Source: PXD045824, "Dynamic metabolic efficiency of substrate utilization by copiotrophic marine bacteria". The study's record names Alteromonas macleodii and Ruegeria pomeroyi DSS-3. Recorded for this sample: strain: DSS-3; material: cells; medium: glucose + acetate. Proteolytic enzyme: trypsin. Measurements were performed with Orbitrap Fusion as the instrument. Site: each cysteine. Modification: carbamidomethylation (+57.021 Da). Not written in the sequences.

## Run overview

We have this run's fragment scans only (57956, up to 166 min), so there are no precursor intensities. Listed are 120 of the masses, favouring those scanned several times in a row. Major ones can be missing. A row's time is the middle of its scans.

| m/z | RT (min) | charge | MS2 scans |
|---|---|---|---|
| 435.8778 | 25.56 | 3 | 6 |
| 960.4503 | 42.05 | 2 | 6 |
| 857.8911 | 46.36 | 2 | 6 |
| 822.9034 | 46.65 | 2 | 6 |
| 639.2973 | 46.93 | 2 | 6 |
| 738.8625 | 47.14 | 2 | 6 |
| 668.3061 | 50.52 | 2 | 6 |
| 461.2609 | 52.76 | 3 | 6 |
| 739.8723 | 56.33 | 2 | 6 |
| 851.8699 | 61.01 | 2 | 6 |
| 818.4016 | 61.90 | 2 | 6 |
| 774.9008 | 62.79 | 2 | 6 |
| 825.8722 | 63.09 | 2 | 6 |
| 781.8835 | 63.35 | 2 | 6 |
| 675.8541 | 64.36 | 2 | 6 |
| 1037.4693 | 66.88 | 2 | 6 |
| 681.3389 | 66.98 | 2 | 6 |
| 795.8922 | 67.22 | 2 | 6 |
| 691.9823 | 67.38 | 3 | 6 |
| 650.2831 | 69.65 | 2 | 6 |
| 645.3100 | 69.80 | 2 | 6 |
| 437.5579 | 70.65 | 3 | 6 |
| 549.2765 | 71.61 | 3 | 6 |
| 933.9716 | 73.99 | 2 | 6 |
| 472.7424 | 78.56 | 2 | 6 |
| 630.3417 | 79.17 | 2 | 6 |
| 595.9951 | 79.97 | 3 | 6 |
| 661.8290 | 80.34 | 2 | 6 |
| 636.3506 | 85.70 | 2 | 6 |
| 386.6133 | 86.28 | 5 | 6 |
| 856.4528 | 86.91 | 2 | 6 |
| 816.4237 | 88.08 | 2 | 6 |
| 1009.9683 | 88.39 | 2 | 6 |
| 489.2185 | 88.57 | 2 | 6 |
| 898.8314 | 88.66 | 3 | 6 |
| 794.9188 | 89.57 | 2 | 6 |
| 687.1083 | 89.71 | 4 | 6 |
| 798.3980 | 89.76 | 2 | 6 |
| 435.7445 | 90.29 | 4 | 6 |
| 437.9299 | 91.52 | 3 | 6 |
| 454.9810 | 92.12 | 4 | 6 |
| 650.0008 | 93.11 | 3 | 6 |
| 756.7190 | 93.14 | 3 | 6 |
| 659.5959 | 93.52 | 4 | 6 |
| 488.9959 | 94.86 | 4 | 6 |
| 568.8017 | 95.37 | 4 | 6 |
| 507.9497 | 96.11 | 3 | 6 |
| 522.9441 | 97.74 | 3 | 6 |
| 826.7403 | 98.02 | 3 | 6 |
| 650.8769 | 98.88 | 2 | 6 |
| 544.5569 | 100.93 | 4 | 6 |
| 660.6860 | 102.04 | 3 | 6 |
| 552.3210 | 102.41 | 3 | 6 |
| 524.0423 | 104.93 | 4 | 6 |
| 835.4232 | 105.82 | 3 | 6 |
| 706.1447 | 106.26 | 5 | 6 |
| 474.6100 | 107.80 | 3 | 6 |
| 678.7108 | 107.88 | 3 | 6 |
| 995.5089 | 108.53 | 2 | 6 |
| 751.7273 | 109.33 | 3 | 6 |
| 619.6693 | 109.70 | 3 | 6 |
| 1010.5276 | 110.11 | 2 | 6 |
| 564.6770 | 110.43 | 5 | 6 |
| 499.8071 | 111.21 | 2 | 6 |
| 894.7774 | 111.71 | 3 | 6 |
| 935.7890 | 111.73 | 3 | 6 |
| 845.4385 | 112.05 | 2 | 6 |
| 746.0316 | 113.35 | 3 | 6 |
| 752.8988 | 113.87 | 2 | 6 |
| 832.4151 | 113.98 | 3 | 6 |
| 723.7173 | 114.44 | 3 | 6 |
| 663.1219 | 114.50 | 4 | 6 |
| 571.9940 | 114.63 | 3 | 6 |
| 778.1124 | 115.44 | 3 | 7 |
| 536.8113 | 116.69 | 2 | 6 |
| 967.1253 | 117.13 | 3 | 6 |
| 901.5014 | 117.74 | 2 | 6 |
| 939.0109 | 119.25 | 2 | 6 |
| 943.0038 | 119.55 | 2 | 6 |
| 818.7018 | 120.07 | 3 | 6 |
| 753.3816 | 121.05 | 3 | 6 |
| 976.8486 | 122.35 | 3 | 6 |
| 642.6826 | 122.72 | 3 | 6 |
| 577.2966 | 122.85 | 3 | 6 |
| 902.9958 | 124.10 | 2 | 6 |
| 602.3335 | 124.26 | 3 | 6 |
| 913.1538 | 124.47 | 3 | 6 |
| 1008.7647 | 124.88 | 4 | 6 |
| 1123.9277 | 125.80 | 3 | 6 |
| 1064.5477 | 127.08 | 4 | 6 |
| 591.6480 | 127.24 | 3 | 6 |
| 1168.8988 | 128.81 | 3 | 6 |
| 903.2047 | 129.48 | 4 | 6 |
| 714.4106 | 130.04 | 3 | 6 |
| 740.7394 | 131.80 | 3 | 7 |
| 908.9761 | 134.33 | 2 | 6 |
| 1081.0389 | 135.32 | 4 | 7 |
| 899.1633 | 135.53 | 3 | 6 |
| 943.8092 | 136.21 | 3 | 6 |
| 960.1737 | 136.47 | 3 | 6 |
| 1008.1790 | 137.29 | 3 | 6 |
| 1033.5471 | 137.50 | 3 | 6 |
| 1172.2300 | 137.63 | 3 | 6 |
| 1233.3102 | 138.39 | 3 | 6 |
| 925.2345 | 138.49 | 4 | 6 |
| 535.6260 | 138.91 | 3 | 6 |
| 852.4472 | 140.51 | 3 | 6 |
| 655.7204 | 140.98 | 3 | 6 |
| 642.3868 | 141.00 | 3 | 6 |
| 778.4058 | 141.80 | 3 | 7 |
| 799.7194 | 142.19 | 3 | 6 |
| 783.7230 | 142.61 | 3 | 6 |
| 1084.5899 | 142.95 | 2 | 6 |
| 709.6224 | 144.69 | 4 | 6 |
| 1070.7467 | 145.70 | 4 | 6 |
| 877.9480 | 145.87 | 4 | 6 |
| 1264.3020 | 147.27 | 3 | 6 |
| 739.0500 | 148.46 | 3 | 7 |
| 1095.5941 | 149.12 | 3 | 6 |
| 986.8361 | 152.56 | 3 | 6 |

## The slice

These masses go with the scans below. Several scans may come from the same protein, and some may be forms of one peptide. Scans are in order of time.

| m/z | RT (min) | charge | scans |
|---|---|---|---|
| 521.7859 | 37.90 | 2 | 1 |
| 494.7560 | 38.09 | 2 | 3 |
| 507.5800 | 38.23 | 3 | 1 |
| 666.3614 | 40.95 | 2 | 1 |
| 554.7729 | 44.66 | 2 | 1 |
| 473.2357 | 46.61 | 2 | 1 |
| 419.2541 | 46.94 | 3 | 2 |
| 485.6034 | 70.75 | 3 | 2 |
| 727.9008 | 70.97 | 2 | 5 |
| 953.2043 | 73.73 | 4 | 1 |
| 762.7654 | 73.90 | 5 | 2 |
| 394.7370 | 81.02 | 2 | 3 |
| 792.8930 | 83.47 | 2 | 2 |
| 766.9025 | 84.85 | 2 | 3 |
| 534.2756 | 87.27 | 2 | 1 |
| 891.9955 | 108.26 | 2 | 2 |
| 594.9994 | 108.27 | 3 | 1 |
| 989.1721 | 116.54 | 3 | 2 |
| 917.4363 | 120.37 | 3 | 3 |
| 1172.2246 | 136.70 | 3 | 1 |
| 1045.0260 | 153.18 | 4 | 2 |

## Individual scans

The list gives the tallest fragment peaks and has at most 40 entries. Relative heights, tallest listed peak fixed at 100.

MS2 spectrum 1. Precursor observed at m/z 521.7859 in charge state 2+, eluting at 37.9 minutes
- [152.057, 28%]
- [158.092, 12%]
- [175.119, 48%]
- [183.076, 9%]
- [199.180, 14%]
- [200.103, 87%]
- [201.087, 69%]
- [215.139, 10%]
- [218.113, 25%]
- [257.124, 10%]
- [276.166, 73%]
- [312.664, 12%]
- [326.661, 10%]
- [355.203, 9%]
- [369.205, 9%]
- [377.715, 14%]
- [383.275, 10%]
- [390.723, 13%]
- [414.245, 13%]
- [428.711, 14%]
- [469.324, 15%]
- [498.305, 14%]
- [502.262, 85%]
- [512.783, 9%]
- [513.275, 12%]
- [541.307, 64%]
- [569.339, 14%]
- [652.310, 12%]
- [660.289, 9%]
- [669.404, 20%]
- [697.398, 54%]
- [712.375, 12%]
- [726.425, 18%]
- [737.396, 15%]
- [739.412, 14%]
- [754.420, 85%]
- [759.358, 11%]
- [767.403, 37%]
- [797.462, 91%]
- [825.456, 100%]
Top hit: LLRDAQGAQA, 99%
From: 4-coumarate:CoA ligase (fadD, Q5LVA1)
Fragment assignments: [(825.456, "b8"), (797.462, "a8"), (200.103, "y2-H2O"), (754.420, "b7"), (276.166, "b5-H2O++"), (201.087, "y2-NH3"), (697.398, "b6"), (218.113, "y2"), (669.404, "a6"), (726.425, "a7"), (737.396, "b7-NH3"), (199.180, "a2"), (377.715, "b7++"), (498.305, "b4"), (569.339, "b5"), (513.275, "precursor-NH3++"), (257.124, "internal AQG"), (383.275, "b3"), (369.205, "b7-NH3++"), (512.783, "precursor-H2O++"), (660.289, "y7")]

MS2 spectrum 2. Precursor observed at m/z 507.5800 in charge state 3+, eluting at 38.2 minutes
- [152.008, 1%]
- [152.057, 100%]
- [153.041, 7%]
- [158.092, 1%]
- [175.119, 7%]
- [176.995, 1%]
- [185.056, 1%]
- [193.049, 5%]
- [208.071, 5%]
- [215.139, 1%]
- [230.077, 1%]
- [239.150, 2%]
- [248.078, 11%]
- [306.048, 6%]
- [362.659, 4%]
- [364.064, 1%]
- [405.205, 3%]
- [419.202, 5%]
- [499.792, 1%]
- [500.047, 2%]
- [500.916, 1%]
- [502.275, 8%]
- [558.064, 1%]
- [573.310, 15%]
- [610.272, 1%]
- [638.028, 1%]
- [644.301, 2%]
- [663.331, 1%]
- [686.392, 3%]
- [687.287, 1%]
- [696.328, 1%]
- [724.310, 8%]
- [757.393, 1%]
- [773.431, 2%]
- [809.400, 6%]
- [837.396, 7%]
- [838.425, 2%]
Top hit: unidentified
Part of the spectrum fits: SHRNDGGLIAGAQAR, 3+, precursor 508.26. Ions: y1 175.119, y5 502.275, y6 573.310, b5 610.272, y7 686.392, b7 724.310, b8 837.396

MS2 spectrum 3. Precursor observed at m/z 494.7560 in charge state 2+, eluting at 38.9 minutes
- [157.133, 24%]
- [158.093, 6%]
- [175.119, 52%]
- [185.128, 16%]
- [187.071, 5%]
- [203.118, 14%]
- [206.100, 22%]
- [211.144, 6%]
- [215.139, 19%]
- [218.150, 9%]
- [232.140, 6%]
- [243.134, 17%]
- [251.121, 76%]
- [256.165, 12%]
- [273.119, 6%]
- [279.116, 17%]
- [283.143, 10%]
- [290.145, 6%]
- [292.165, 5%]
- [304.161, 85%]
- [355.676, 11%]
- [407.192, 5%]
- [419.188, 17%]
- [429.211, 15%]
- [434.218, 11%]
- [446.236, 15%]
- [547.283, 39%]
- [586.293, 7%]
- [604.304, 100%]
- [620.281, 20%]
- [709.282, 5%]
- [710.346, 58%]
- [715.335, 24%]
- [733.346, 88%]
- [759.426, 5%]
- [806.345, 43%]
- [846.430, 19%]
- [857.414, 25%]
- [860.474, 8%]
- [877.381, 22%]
Top hit: AAIEGTGVDR, 99%
From: 4-coumarate:CoA ligase (fadD, Q5LVA1)
Fragment assignments: [(604.304, "y6"), (733.346, "y7"), (175.119, "y1"), (547.283, "y5"), (715.335, "y7-H2O"), (846.430, "y8"), (215.139, "internal IE-CO"), (243.134, "internal IE"), (446.236, "y4"), (429.211, "y4-NH3"), (256.165, "b3"), (586.293, "y6-H2O"), (158.093, "y1-NH3"), (290.145, "y2"), (273.119, "y2-NH3"), (187.071, "internal EG")]
Further peaks fit a co-eluting peptide: LAGEGEAGMR, 2+, precursor 495.74. Ions: b2 185.128, y4 434.218, y6 620.281, y8 806.345, y9 877.381

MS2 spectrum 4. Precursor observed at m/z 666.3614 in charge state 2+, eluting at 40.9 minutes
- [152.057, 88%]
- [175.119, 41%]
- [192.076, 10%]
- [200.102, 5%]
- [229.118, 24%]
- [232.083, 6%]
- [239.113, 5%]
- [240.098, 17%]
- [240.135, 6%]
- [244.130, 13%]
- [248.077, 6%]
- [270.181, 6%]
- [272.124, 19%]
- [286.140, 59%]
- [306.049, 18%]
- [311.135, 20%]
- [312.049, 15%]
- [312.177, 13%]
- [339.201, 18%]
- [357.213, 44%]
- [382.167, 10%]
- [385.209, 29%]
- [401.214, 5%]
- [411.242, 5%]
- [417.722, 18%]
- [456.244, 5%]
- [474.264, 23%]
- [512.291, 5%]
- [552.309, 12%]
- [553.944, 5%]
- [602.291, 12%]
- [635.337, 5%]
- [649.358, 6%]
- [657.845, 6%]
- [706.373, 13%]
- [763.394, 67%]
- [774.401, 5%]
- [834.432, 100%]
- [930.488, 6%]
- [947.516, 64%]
Top hit: LDGVIAGGHTVHR, 99%
From: Inositol monophosphatase family protein (SPO3443, Q5LMW9)
Fragment assignments: [(834.432, "y8"), (763.394, "y7"), (947.516, "y9"), (286.140, "b3"), (357.213, "a4"), (175.119, "y1"), (385.209, "b4"), (229.118, "b2"), (474.264, "y9++"), (272.124, "internal DGV"), (417.722, "y8++"), (312.177, "y2"), (706.373, "y6"), (552.309, "y11++"), (649.358, "y5"), (930.488, "y9-NH3"), (270.181, "internal GVI"), (657.845, "precursor-NH3++"), (512.291, "y4"), (239.113, "internal HT"), (411.242, "y3")]

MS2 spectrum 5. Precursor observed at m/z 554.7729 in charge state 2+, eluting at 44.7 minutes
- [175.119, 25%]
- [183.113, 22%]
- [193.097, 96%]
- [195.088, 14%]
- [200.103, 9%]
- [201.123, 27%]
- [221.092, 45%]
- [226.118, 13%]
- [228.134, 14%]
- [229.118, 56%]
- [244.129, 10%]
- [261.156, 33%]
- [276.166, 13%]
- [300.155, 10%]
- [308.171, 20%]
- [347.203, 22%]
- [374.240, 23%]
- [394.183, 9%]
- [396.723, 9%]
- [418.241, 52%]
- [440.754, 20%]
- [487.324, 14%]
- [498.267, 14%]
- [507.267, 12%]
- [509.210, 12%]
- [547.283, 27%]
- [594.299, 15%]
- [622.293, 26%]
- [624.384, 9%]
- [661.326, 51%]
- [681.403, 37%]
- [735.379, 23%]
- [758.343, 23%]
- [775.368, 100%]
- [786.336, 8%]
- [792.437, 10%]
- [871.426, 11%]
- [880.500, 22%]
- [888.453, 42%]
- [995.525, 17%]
Top hit: GYLNNEAATR, 99%
From: 4-coumarate:CoA ligase (fadD, Q5LVA1)
Fragment assignments: [(775.368, "y7"), (193.097, "a2"), (418.241, "y4"), (661.326, "y6"), (221.092, "b2"), (888.453, "y8"), (547.283, "y5"), (175.119, "y1"), (758.343, "y7-NH3"), (347.203, "y3"), (228.134, "internal LN"), (226.118, "internal AAT-H2O"), (276.166, "y2"), (871.426, "y8-NH3"), (244.129, "internal AAT")]
Further peaks fit a co-eluting peptide: LDAQGHILNK, 2+, precursor 554.81. Ions: b2 229.118, y2 261.156, b3 300.155, y3 374.240, y4 487.324, b6 622.293, y5 624.384, y6 681.403, b7 735.379, y8 880.500, y9 995.525

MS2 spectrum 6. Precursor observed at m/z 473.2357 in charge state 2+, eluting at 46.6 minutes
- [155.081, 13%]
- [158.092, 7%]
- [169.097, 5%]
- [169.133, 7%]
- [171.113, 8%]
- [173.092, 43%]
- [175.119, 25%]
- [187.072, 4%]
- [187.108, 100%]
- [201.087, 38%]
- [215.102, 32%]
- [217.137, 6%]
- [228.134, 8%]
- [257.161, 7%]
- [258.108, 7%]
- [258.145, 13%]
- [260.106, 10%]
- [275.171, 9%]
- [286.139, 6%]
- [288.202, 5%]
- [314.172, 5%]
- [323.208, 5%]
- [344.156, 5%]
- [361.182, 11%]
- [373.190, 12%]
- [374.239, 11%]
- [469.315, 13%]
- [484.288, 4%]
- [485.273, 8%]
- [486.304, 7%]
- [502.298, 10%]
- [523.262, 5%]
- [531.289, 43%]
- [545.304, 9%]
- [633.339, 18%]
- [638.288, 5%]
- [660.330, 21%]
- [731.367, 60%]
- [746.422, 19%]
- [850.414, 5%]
Top hit: DVAEGLGER, 99%
From: 4-coumarate:CoA ligase (fadD, Q5LVA1)
Fragment assignments: [(187.108, "a2"), (731.367, "y7"), (531.289, "y5"), (215.102, "b2"), (175.119, "y1"), (660.330, "y6"), (258.145, "a3"), (361.182, "y3"), (171.113, "internal VA"), (228.134, "internal GLG"), (258.108, "internal AEG"), (158.092, "y1-NH3"), (286.139, "b3"), (344.156, "y3-NH3"), (187.072, "internal EG")]
Further peaks fit a co-eluting peptide: AELMQVQK, 2+, precursor 473.76. Ions: b2 201.087, y2 275.171, b3 314.172, y3 374.239, y4 502.298, y5 633.339, y6 746.422

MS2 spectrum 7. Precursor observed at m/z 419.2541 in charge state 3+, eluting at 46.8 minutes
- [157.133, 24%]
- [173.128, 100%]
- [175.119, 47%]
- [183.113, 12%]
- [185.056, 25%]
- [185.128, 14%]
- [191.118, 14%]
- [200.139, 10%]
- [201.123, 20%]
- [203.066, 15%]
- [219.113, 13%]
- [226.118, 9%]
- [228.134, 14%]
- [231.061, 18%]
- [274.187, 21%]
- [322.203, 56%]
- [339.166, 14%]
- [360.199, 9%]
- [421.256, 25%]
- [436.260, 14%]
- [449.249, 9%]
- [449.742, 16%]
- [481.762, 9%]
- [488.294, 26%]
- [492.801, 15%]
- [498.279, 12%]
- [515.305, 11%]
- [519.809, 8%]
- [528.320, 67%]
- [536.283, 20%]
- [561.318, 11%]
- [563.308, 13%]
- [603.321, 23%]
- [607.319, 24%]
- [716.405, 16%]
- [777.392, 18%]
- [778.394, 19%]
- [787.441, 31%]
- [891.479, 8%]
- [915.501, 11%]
Top hit: SIALLDKPSRR, 99%
From: Hypoxanthine phosphoribosyltransferase (hpt, Q5LRM8)
Fragment assignments: [(173.128, "a2"), (528.320, "y9++"), (322.203, "y5++"), (175.119, "y1"), (157.133, "internal IA-CO"), (201.123, "b2"), (492.801, "y8++"), (185.128, "internal IA"), (436.260, "y7++"), (183.113, "b2-H2O"), (498.279, "y4-NH3"), (515.305, "y4"), (519.809, "y9-NH3++")]
Further peaks fit a co-eluting peptide: IQVQALDKNAR, 3+, precursor 419.24. Ions: y3 360.199, y4 488.294, y5 603.321, y6 716.405, y7 787.441, y8 915.501

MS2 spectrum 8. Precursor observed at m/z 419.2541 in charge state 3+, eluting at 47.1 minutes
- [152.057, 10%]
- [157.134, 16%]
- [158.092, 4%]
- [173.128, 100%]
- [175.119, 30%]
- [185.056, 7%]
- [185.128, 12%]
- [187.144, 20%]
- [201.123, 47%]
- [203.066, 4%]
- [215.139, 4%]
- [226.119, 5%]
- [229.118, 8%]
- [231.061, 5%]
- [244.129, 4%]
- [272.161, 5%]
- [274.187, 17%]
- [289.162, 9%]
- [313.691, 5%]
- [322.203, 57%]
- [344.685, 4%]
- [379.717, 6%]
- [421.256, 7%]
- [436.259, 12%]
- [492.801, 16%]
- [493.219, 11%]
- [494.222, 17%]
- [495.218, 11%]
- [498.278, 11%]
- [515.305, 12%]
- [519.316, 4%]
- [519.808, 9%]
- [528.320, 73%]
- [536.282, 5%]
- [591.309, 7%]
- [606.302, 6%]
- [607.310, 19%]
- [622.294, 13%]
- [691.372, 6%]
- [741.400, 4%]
Same precursor as scan 7 and at about the same time. Shared peaks include scan 7's b2, y1, y4, y5++, y7++, y8++ and y9++.
Top hit: SIALLDKPSRR, 99%
From: Hypoxanthine phosphoribosyltransferase (hpt, Q5LRM8)
Fragment assignments: [(173.128, "a2"), (528.320, "y9++"), (322.203, "y5++"), (201.123, "b2"), (175.119, "y1"), (157.134, "internal IA-CO"), (492.801, "y8++"), (436.259, "y7++"), (185.128, "internal IA"), (515.305, "y4"), (498.278, "y4-NH3"), (519.808, "y9-NH3++"), (229.118, "internal LD"), (379.717, "y6++"), (313.691, "y5-NH3++"), (272.161, "b3"), (158.092, "y1-NH3"), (741.400, "y6-NH3"), (519.316, "y9-H2O++"), (244.129, "internal DK")]

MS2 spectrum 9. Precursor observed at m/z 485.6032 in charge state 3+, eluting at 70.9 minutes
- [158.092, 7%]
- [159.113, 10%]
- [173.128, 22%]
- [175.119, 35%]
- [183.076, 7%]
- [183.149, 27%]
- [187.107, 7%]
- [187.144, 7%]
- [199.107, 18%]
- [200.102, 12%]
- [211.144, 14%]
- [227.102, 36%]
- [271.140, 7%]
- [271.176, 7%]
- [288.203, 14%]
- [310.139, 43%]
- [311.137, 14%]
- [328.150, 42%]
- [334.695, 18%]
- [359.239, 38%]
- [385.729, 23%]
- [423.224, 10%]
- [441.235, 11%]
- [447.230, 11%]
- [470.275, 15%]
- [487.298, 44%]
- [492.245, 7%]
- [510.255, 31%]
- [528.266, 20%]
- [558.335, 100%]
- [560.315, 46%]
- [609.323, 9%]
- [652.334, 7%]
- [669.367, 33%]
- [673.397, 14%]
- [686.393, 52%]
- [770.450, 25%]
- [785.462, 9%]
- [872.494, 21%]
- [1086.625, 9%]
Top hit: AAPETISVQAQALR, 99%
From: Mucin-associated surface protein (SPO1855, Q5LSB3)
Fragment assignments: [(558.335, "y5"), (686.393, "y6"), (487.298, "y4"), (310.139, "internal PET-H2O"), (328.150, "internal PET"), (359.239, "y3"), (227.102, "internal PE"), (175.119, "y1"), (669.367, "y6-NH3"), (872.494, "y8"), (528.266, "internal PETIS"), (199.107, "internal PE-CO"), (470.275, "y4-NH3"), (288.203, "y2"), (200.102, "internal QA"), (441.235, "internal PETI"), (159.113, "internal SV-CO"), (1086.625, "y10"), (785.462, "y7"), (271.176, "y2-NH3"), (187.107, "internal SV"), (271.140, "internal AQA"), (158.092, "y1-NH3"), (652.334, "b7-H2O")]
Further peaks fit a co-eluting peptide: SIPILNTGR, 2+, precursor 485.79. Ions: y4 447.230, y5 560.315, y6 673.397, y7 770.450

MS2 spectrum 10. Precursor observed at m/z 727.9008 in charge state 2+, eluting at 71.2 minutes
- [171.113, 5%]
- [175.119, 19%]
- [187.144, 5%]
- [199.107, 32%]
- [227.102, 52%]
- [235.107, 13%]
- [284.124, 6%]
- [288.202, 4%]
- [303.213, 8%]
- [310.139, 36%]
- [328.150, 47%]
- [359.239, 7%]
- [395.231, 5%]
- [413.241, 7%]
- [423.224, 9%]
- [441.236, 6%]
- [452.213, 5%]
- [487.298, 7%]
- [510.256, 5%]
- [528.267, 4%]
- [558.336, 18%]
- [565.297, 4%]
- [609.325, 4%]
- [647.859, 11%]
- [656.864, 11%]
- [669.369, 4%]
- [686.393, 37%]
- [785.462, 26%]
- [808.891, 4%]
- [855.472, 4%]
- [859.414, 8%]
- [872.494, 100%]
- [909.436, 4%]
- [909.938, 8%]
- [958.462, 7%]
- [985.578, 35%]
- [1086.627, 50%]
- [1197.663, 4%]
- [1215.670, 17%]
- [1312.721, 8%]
Same neutral mass as scan 9, at another charge and at about the same time. The peaks in common include that scan's y2, y3, y4, y5, y6, y7, y8 and y10.
Top hit: AAPETISVQAQALR, 99%
From: Mucin-associated surface protein (SPO1855, Q5LSB3)
Fragment assignments: [(872.494, "y8"), (227.102, "internal PE"), (1086.627, "y10"), (328.150, "internal PET"), (686.393, "y6"), (310.139, "internal PET-H2O"), (985.578, "y9"), (199.107, "internal PE-CO"), (785.462, "y7"), (175.119, "y1"), (558.336, "y5"), (1215.670, "y11"), (656.864, "y12++"), (647.859, "y12-H2O++"), (1312.721, "y12"), (487.298, "y4"), (359.239, "y3"), (441.236, "internal PETI"), (452.213, "b5-H2O"), (565.297, "b6-H2O"), (669.369, "y6-NH3"), (855.472, "y8-NH3"), (1197.663, "y11-H2O"), (288.202, "y2"), (528.267, "internal PETIS")]

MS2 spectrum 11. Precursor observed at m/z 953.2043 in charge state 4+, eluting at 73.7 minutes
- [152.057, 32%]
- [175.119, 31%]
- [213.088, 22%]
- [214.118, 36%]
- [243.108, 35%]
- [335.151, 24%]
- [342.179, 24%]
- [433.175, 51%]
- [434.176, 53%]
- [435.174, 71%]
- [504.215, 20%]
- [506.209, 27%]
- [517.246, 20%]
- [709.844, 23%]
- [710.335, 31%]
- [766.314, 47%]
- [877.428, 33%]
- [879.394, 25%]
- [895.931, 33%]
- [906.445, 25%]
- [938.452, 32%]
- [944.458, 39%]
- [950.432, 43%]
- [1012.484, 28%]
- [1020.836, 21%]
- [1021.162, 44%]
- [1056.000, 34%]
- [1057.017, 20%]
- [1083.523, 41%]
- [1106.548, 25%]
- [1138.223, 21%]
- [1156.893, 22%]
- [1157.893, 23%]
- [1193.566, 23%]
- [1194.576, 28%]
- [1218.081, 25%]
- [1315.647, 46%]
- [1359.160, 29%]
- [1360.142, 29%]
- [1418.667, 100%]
Top hit: VNQGYGMTELSPVSHVSPHGEGKPGASGVAISNTECR, 90%
From: 4-coumarate:CoA ligase (fadD, Q5LVA1)
Fragment assignments: [(1418.667, "y14"), (766.314, "y6"), (1315.647, "y26++"), (1021.162, "y30+++ M+1"), (950.432, "y8"), (1083.523, "y32+++"), (214.118, "b2"), (243.108, "internal NQ"), (1056.000, "y21++"), (877.428, "y26+++"), (175.119, "y1"), (1359.160, "y27++"), (1012.484, "y20++"), (1194.576, "y11 M+1"), (879.394, "y7"), (906.445, "y27+++"), (342.179, "b3"), (335.151, "y2"), (709.844, "y14++"), (1193.566, "y11"), (1156.893, "y34+++"), (1020.836, "y30+++")]

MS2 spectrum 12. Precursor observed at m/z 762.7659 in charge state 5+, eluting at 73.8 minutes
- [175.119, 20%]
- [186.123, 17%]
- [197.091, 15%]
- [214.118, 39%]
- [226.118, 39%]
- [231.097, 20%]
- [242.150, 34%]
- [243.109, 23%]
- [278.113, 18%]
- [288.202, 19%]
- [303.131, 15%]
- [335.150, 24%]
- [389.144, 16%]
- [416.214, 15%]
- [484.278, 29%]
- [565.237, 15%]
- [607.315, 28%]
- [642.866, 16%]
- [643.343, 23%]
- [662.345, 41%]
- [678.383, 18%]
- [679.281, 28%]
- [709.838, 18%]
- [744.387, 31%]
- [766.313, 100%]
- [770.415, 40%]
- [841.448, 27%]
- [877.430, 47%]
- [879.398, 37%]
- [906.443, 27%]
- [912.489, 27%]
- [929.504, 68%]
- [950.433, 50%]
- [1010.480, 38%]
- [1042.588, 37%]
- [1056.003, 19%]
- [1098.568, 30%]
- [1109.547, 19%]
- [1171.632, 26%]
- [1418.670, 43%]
Same neutral mass as scan 11, at another charge and at about the same time. The peaks in common include that scan's y6, y7, y8, y14, y14++, y21++, y26+++ and y27+++.
Top hit: VNQGYGMTELSPVSHVSPHGEGKPGASGVAISNTECR, 90%
From: 4-coumarate:CoA ligase (fadD, Q5LVA1)
Fragment assignments: [(766.313, "y6"), (950.433, "y8"), (877.430, "y26+++"), (1418.670, "y14"), (226.118, "internal PGA"), (214.118, "b2"), (879.398, "y7"), (679.281, "y5"), (607.315, "internal PVSHVS"), (906.443, "y27+++"), (335.150, "y2"), (243.109, "internal NQ"), (175.119, "y1"), (231.097, "internal TE"), (1056.003, "y21++"), (278.113, "internal GYG"), (709.838, "y14++"), (186.123, "a2"), (197.091, "b2-NH3"), (303.131, "internal SNT"), (416.214, "internal ISNT"), (565.237, "y4")]

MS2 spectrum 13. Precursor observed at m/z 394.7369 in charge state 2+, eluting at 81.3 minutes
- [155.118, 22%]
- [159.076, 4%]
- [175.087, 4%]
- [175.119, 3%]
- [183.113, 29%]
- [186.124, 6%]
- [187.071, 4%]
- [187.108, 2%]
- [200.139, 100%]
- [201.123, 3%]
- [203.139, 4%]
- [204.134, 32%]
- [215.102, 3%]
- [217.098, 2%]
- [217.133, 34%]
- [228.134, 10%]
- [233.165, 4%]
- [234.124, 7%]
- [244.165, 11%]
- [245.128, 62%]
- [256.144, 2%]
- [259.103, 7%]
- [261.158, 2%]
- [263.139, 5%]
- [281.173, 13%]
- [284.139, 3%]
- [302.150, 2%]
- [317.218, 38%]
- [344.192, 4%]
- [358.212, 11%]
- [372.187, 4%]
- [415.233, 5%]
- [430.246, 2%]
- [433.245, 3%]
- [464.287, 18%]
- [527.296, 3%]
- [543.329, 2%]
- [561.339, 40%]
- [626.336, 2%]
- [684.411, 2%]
Top hit: NLPFIGK, 99%
From: Hypoxanthine phosphoribosyltransferase (hpt, Q5LRM8)
Fragment assignments: [(200.139, "a2"), (245.128, "internal PF"), (561.339, "y5"), (317.218, "y3"), (217.133, "internal PF-CO"), (204.134, "y2"), (464.287, "y4"), (281.173, "y5++"), (358.212, "internal LPF"), (228.134, "b2"), (186.124, "y2-H2O"), (415.233, "internal PFIG"), (233.165, "internal FI-CO"), (261.158, "internal FI"), (187.108, "y2-NH3")]

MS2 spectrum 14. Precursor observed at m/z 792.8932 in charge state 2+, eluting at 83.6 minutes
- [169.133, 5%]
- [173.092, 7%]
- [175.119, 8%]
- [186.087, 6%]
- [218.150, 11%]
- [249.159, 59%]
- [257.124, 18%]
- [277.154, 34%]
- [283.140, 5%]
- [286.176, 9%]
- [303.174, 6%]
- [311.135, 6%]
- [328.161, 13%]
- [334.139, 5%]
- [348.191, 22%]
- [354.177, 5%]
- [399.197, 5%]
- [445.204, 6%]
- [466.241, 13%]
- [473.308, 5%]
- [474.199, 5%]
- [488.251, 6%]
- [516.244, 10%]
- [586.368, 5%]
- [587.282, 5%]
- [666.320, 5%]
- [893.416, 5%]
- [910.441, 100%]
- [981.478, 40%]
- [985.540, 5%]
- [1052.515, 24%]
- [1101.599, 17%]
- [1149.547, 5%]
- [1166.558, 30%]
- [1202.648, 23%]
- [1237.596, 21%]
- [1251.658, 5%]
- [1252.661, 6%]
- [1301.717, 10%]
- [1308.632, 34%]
Top hit: YIAANAAPFAEYGAR, 99%
From: DUF1330 domain-containing protein (SPO1310a, V5UZ10)
Fragment assignments: [(910.441, "y8"), (249.159, "a2"), (981.478, "y9"), (277.154, "b2"), (1308.632, "y13"), (1166.558, "y11"), (1052.515, "y10"), (348.191, "b3"), (1237.596, "y12"), (257.124, "internal AAN"), (328.161, "internal AANA"), (466.241, "y4"), (516.244, "b5-NH3"), (175.119, "y1"), (186.087, "internal AN"), (303.174, "y3"), (445.204, "internal PFAE"), (354.177, "internal NAAP"), (666.320, "y6"), (587.282, "b6-NH3"), (893.416, "y8-NH3")]

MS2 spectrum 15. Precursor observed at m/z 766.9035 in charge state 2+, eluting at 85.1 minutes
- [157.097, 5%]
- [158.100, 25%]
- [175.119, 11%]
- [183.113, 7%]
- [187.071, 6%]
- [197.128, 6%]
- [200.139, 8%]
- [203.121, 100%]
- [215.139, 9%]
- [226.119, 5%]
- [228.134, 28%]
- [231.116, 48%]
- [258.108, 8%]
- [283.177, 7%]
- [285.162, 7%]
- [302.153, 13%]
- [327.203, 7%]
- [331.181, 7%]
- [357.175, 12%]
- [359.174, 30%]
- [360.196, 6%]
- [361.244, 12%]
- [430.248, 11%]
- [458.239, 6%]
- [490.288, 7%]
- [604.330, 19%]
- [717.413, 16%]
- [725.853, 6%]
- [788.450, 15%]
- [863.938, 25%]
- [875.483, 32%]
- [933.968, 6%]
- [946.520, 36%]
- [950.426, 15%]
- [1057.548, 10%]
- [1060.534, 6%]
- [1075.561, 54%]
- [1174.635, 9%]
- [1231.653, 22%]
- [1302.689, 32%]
Top hit: MVAGVEASALNETLK, 99%
From: Mucin-associated surface protein (SPO1855, Q5LSB3)
Fragment assignments: [(203.121, "a2"), (1075.561, "y10"), (231.116, "b2"), (946.520, "y9"), (1302.689, "y13"), (875.483, "y8"), (359.174, "b4"), (228.134, "internal LN"), (1231.653, "y12"), (604.330, "y5"), (717.413, "y6"), (788.450, "y7"), (302.153, "b3"), (357.175, "internal LNE"), (361.244, "y3"), (430.248, "a5"), (1057.548, "y10-H2O"), (215.139, "internal TL"), (1174.635, "y11"), (200.139, "internal LN-CO"), (490.288, "y4"), (331.181, "a4"), (327.203, "internal VAGV"), (197.128, "internal TL-H2O"), (458.239, "b5"), (157.097, "internal GV")]

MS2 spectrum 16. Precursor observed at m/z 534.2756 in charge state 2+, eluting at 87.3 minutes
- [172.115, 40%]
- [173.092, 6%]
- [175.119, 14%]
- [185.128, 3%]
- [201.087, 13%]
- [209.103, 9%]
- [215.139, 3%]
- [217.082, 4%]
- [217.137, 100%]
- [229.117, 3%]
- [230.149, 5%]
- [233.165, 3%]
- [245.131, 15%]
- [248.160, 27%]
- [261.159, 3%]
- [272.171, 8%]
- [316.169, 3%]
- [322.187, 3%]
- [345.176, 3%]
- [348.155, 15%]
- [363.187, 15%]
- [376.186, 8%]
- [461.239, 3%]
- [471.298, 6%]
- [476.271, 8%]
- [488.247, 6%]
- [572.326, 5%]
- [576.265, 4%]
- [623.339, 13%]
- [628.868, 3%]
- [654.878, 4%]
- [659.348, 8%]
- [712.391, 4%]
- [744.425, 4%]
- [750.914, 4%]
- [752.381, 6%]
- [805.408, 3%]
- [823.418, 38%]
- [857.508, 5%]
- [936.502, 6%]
Top hit: MIAEFLDTK, 99%
From: Esterase, putative (SPO0733, Q5LVG9)
Fragment assignments: [(217.137, "a2"), (823.418, "y7"), (248.160, "y2"), (363.187, "y3"), (348.155, "internal AEF"), (245.131, "b2"), (201.087, "internal AE"), (623.339, "y5"), (476.271, "y4"), (376.186, "internal FLD"), (752.381, "y6"), (173.092, "internal AE-CO"), (936.502, "y8"), (230.149, "y2-H2O"), (217.082, "internal DT"), (185.128, "internal IA"), (233.165, "internal FL-CO"), (805.408, "y7-H2O"), (261.159, "internal FL"), (229.117, "internal LD"), (316.169, "b3"), (345.176, "y3-H2O"), (461.239, "internal IAEF")]

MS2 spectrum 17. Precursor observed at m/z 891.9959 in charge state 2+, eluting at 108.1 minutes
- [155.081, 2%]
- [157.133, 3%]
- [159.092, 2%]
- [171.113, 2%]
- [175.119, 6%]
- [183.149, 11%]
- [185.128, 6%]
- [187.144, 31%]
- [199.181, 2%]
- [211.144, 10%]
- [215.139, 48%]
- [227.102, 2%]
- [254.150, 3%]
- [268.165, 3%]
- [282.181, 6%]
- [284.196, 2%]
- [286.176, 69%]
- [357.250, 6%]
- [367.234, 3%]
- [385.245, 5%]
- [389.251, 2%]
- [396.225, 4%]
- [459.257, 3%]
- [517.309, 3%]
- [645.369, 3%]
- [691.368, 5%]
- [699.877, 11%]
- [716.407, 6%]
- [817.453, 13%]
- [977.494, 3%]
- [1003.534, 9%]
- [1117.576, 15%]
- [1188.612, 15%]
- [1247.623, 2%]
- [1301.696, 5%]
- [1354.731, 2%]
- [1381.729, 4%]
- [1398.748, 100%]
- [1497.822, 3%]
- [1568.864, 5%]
Top hit: TIAVPLANWTAQQTLR, 99%
From: Esterase, putative (SPO0733, Q5LVG9)
Fragment assignments: [(1398.748, "y12"), (286.176, "b3"), (215.139, "b2"), (187.144, "a2"), (1188.612, "y10"), (1117.576, "y9"), (817.453, "y7"), (183.149, "internal PL-CO"), (699.877, "y12++"), (211.144, "internal PL"), (1003.534, "y8"), (175.119, "y1"), (357.250, "a4"), (282.181, "internal PLA"), (185.128, "internal IA"), (716.407, "y6"), (1301.696, "y11"), (385.245, "b4"), (691.368, "y12-NH3++"), (1568.864, "y14"), (1381.729, "y12-NH3"), (396.225, "internal PLAN"), (645.369, "y5"), (268.165, "b3-H2O"), (157.133, "internal IA-CO"), (1497.822, "y13"), (517.309, "y4"), (367.234, "b4-H2O"), (171.113, "internal AV"), (159.092, "immonium W"), (389.251, "y3"), (284.196, "internal IAV")]

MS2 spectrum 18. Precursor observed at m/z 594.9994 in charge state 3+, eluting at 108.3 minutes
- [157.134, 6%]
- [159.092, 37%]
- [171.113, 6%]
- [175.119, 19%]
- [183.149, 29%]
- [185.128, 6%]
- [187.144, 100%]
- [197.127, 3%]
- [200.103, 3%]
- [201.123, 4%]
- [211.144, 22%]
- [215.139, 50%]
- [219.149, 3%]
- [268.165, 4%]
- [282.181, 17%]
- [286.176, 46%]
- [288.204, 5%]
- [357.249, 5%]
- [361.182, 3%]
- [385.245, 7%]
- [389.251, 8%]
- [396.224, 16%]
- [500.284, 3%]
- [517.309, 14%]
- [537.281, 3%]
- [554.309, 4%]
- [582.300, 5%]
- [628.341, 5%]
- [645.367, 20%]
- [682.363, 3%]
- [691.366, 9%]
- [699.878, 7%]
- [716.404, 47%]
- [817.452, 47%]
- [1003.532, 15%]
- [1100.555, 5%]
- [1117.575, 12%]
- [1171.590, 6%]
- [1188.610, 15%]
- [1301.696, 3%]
Same neutral mass as scan 17, in a different charge state and at about the same time. Shared peaks include that scan's y5, y6, y7, y8, y9, y10, y11 and y12++.
Top hit: TIAVPLANWTAQQTLR, 99%
From: Esterase, putative (SPO0733, Q5LVG9)
Fragment assignments: [(187.144, "a2"), (215.139, "b2"), (716.404, "y6"), (817.452, "y7"), (286.176, "b3"), (159.092, "immonium W"), (183.149, "internal PL-CO"), (211.144, "internal PL"), (645.367, "y5"), (175.119, "y1"), (282.181, "internal PLA"), (396.224, "internal PLAN"), (1188.610, "y10"), (1003.532, "y8"), (517.309, "y4"), (1117.575, "y9"), (691.366, "y12-NH3++"), (389.251, "y3"), (385.245, "b4"), (699.878, "y12++"), (185.128, "internal IA"), (1171.590, "y10-NH3"), (157.134, "internal IA-CO"), (171.113, "internal AV"), (357.249, "a4"), (288.204, "y2"), (1100.555, "y9-NH3"), (628.341, "y5-NH3"), (582.300, "internal PLANW"), (268.165, "b3-H2O"), (200.103, "internal AQ"), (500.284, "y4-NH3"), (1301.696, "y11"), (197.127, "b2-H2O")]

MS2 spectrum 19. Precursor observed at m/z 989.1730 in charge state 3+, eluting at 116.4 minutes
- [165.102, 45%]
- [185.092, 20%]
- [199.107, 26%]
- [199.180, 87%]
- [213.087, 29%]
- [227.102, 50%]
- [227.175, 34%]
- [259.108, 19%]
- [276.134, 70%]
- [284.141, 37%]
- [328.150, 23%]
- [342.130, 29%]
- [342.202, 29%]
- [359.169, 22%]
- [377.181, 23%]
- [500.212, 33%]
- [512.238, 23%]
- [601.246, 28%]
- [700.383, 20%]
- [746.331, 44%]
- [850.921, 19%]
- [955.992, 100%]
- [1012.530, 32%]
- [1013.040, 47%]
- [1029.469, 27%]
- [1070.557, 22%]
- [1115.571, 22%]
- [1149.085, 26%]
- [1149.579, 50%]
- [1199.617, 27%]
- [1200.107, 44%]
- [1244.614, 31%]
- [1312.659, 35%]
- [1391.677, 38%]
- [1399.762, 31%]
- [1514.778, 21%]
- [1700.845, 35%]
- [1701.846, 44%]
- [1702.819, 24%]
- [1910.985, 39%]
Top hit: IIDPETGTDLPLGEDGELWVRGPQVMK, 90%
From: 4-coumarate:CoA ligase (fadD, Q5LVA1)
Fragment assignments: [(955.992, "y17++"), (199.180, "a2"), (1149.579, "y21++ M+1"), (1013.040, "y18++ M+1"), (1701.846, "y15 M+1"), (1910.985, "y17"), (1700.845, "y15"), (1312.659, "y24++"), (227.175, "b2"), (1012.530, "y18++"), (1399.762, "y12"), (342.202, "b3"), (342.130, "internal DPE"), (601.246, "internal PETGTD"), (1199.617, "y22++"), (1149.085, "y21++"), (512.238, "internal PLGED"), (328.150, "internal PET"), (1514.778, "y13"), (700.383, "y12++"), (850.921, "y15++")]

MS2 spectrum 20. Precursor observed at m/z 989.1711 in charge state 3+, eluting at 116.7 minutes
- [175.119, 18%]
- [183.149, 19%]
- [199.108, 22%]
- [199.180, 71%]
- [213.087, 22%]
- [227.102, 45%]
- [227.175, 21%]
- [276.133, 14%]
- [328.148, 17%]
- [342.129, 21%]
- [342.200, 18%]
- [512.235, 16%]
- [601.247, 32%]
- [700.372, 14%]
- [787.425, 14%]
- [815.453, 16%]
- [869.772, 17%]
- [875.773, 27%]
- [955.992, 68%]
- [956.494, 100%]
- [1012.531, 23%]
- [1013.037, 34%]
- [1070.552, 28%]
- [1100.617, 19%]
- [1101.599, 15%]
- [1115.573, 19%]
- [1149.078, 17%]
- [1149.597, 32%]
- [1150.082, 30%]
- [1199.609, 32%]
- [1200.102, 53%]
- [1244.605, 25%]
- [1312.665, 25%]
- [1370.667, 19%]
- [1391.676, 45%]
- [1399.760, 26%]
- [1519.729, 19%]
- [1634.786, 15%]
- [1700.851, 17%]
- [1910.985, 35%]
The same precursor as scan 19 and at about the same time. Shared peaks include that scan's y12++, y15, y17, y17++, y18++, y21++, y22++ and y24++.
Top hit: IIDPETGTDLPLGEDGELWVRGPQVMK, 90%
From: 4-coumarate:CoA ligase (fadD, Q5LVA1)
Fragment assignments: [(956.494, "y17++ M+1"), (199.180, "a2"), (955.992, "y17++"), (1200.102, "y22++ M+1"), (1910.985, "y17"), (1013.037, "y18++ M+1"), (1199.609, "y22++"), (601.247, "internal PETGTD"), (1399.760, "y12"), (1312.665, "y24++"), (1012.531, "y18++"), (227.175, "b2"), (342.129, "internal DPE"), (1100.617, "y9"), (342.200, "b3"), (1700.851, "y15"), (1149.078, "y21++"), (328.148, "internal PET"), (815.453, "y7"), (512.235, "internal PLGED"), (700.372, "y12++")]

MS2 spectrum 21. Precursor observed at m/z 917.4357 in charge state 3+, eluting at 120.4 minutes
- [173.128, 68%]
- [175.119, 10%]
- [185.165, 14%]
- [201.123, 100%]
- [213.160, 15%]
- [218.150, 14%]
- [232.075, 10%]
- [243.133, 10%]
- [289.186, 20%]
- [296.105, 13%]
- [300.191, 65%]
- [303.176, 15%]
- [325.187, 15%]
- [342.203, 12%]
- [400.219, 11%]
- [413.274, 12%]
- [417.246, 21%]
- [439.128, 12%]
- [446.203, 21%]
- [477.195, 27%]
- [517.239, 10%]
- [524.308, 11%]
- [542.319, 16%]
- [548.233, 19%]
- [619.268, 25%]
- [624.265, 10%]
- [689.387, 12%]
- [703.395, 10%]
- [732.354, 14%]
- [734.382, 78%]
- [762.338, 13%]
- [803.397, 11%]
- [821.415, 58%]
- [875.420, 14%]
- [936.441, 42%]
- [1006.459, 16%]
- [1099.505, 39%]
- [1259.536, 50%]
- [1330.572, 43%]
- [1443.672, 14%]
Top hit: TVVIEFPSYEAALACYDSPGYQAAK, 99%
From: DUF1330 domain-containing protein (SPO1310a, V5UZ10)
Fragment assignments: [(201.123, "b2"), (734.382, "y7"), (173.128, "a2"), (300.191, "b3"), (821.415, "y8"), (1259.536, "y11"), (1330.572, "y12"), (936.441, "y9"), (1099.505, "y10"), (477.195, "internal PSYE"), (619.268, "internal PSYEAA"), (417.246, "y4"), (446.203, "internal PGYQ"), (289.186, "y3"), (548.233, "internal PSYEA"), (542.319, "b5"), (213.160, "internal VI"), (185.165, "internal VI-CO"), (218.150, "y2"), (342.203, "internal VIE"), (689.387, "b6"), (439.128, "internal CYD"), (413.274, "b4"), (803.397, "y8-H2O"), (524.308, "b5-H2O"), (400.219, "y4-NH3"), (517.239, "internal PGYQA"), (243.133, "internal IE"), (232.075, "internal AC")]

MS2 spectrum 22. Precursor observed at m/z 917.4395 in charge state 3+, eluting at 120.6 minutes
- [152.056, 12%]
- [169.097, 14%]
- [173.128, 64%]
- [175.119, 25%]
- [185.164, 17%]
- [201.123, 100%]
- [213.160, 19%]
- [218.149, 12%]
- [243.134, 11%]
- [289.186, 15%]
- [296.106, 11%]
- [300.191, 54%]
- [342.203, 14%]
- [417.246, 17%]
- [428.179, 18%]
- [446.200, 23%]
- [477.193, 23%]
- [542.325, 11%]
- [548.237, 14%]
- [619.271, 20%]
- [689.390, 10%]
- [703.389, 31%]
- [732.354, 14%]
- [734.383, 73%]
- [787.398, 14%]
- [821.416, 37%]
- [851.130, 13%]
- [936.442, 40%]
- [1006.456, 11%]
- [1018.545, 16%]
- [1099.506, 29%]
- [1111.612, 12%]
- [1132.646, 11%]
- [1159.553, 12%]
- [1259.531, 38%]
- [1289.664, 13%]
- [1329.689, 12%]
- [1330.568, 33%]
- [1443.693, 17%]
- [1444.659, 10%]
The same precursor as scan 21 and at about the same time. Recurring here: that scan's y3, y4, y7, y8, y9, y10, y11 and y12.
Top hit: TVVIEFPSYEAALACYDSPGYQAAK, 99%
From: DUF1330 domain-containing protein (SPO1310a, V5UZ10)
Fragment assignments: [(201.123, "b2"), (734.383, "y7"), (173.128, "a2"), (300.191, "b3"), (936.442, "y9"), (1259.531, "y11"), (821.416, "y8"), (1330.568, "y12"), (1099.506, "y10"), (446.200, "internal PGYQ"), (619.271, "internal PSYEAA"), (213.160, "internal VI"), (417.246, "y4"), (185.164, "internal VI-CO"), (289.186, "y3"), (548.237, "internal PSYEA"), (342.203, "internal VIE"), (218.149, "y2"), (243.134, "internal IE"), (542.325, "b5"), (689.390, "b6")]

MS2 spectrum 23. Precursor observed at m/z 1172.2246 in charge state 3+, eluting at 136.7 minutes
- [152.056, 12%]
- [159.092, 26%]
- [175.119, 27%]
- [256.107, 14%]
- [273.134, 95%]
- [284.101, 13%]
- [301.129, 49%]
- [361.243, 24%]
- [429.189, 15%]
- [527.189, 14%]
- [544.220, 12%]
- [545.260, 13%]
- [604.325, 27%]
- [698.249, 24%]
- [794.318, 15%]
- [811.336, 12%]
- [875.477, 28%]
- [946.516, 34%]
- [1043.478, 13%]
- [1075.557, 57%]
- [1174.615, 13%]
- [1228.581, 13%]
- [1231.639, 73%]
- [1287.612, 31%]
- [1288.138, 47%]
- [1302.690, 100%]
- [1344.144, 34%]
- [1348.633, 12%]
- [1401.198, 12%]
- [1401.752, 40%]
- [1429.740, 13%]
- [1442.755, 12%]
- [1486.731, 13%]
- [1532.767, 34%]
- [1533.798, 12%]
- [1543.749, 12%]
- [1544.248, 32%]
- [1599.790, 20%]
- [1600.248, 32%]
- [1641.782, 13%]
Compared with scan 15, the neutral mass is about 1981.86 Da heavier. Shared peaks include that scan's y3, y5, y8, y9, y10, y11, y12 and y13.
Top hit: NWQDNGLLTQSGFDYDKMVAGVEASALNETLK, 90%
From: Mucin-associated surface protein (SPO1855, Q5LSB3)
Fragment assignments: [(1302.690, "y13"), (273.134, "a2"), (1231.639, "y12"), (1075.557, "y10"), (301.129, "b2"), (1401.752, "y14"), (946.516, "y9"), (1344.144, "y25++"), (1544.248, "y29++ M+1"), (1287.612, "y24++"), (875.477, "y8"), (604.325, "y5"), (159.092, "immonium W"), (361.243, "y3"), (698.249, "b6-NH3"), (429.189, "b3"), (527.189, "b4-NH3"), (1228.581, "y23-NH3++"), (1174.615, "y11"), (284.101, "b2-NH3"), (811.336, "b7-NH3"), (544.220, "b4"), (1543.749, "y29++")]

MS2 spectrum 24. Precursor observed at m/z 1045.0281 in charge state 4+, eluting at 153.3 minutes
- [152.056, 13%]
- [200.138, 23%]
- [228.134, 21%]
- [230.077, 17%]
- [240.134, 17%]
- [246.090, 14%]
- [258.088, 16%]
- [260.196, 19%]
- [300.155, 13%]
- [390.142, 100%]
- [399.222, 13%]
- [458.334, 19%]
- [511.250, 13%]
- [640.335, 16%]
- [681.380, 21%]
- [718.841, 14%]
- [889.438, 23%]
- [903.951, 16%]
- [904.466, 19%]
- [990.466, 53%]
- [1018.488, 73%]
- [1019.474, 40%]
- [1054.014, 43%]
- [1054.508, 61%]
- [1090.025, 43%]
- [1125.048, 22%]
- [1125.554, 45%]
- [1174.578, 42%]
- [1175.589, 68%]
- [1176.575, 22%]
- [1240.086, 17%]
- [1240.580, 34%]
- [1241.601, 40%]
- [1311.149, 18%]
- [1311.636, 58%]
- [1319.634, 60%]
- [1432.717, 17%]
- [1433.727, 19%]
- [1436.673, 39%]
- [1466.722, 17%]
Top hit: not identified

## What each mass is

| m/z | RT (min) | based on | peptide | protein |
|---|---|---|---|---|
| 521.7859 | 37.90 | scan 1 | LLRDAQGAQA | fadD |
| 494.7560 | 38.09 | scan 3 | AAIEGTGVDR | fadD |
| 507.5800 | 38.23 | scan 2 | unknown | - |
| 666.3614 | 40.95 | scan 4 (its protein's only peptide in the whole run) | LDGVIAGGHTVHR | Inositol monophosphatase family protein (Q5LMW9) (rests on one peptide) |
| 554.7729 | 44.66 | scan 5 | GYLNNEAATR | fadD |
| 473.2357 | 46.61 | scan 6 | DVAEGLGER | fadD |
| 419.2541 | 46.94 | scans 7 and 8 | SIALLDKPSRR | hpt |
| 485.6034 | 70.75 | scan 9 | AAPETISVQAQALR | Mucin-associated surface protein (Q5LSB3) |
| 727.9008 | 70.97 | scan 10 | AAPETISVQAQALR | Mucin-associated surface protein (Q5LSB3) |
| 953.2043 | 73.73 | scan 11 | VNQGYGMTELSPVSHVSPHGEGKPGASGVAISNTECR | fadD |
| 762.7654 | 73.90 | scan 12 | VNQGYGMTELSPVSHVSPHGEGKPGASGVAISNTECR | fadD |
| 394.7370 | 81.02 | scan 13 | NLPFIGK | hpt |
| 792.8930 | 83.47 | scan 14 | YIAANAAPFAEYGAR | DUF1330 domain-containing protein (V5UZ10) |
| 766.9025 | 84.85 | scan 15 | MVAGVEASALNETLK | Mucin-associated surface protein (Q5LSB3) |
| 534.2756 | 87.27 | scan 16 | MIAEFLDTK | Esterase, putative (Q5LVG9) |
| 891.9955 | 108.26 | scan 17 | TIAVPLANWTAQQTLR | Esterase, putative (Q5LVG9) |
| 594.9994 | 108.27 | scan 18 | TIAVPLANWTAQQTLR | Esterase, putative (Q5LVG9) |
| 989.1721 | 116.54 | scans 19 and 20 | IIDPETGTDLPLGEDGELWVRGPQVMK | fadD |
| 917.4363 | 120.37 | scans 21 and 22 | TVVIEFPSYEAALACYDSPGYQAAK | DUF1330 domain-containing protein (V5UZ10) |
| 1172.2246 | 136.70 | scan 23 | NWQDNGLLTQSGFDYDKMVAGVEASALNETLK | Mucin-associated surface protein (Q5LSB3) |
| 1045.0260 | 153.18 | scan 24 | unknown | - |

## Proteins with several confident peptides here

- Scans 1, 3, 5, 6, 11, 12, 19 and 20: 6 peptides of 4-coumarate:CoA ligase (fadD, Q5LVA1). These scans cover residues 144-153, 315-323, 328-401 and 526-535 of its 535 residues.
- Scans 7, 8 and 13: 2 peptides of Hypoxanthine phosphoribosyltransferase (hpt, Q5LRM8). These scans cover residues 127-137 and 168-174 of its 180 residues.
- Scans 9, 10, 15 and 23: 3 peptides of Mucin-associated surface protein (SPO1855, Q5LSB3). These scans cover residues 166-197 and 209-222 of its 227 residues.
- Scans 14, 21 and 22: 2 peptides of DUF1330 domain-containing protein (SPO1310a, V5UZ10). These scans cover residues 21-35 and 54-78 of its 97 residues.
- Scans 16, 17 and 18: 2 peptides of Esterase, putative (SPO0733, Q5LVG9). These scans cover residues 118-126 and 191-206 of its 325 residues.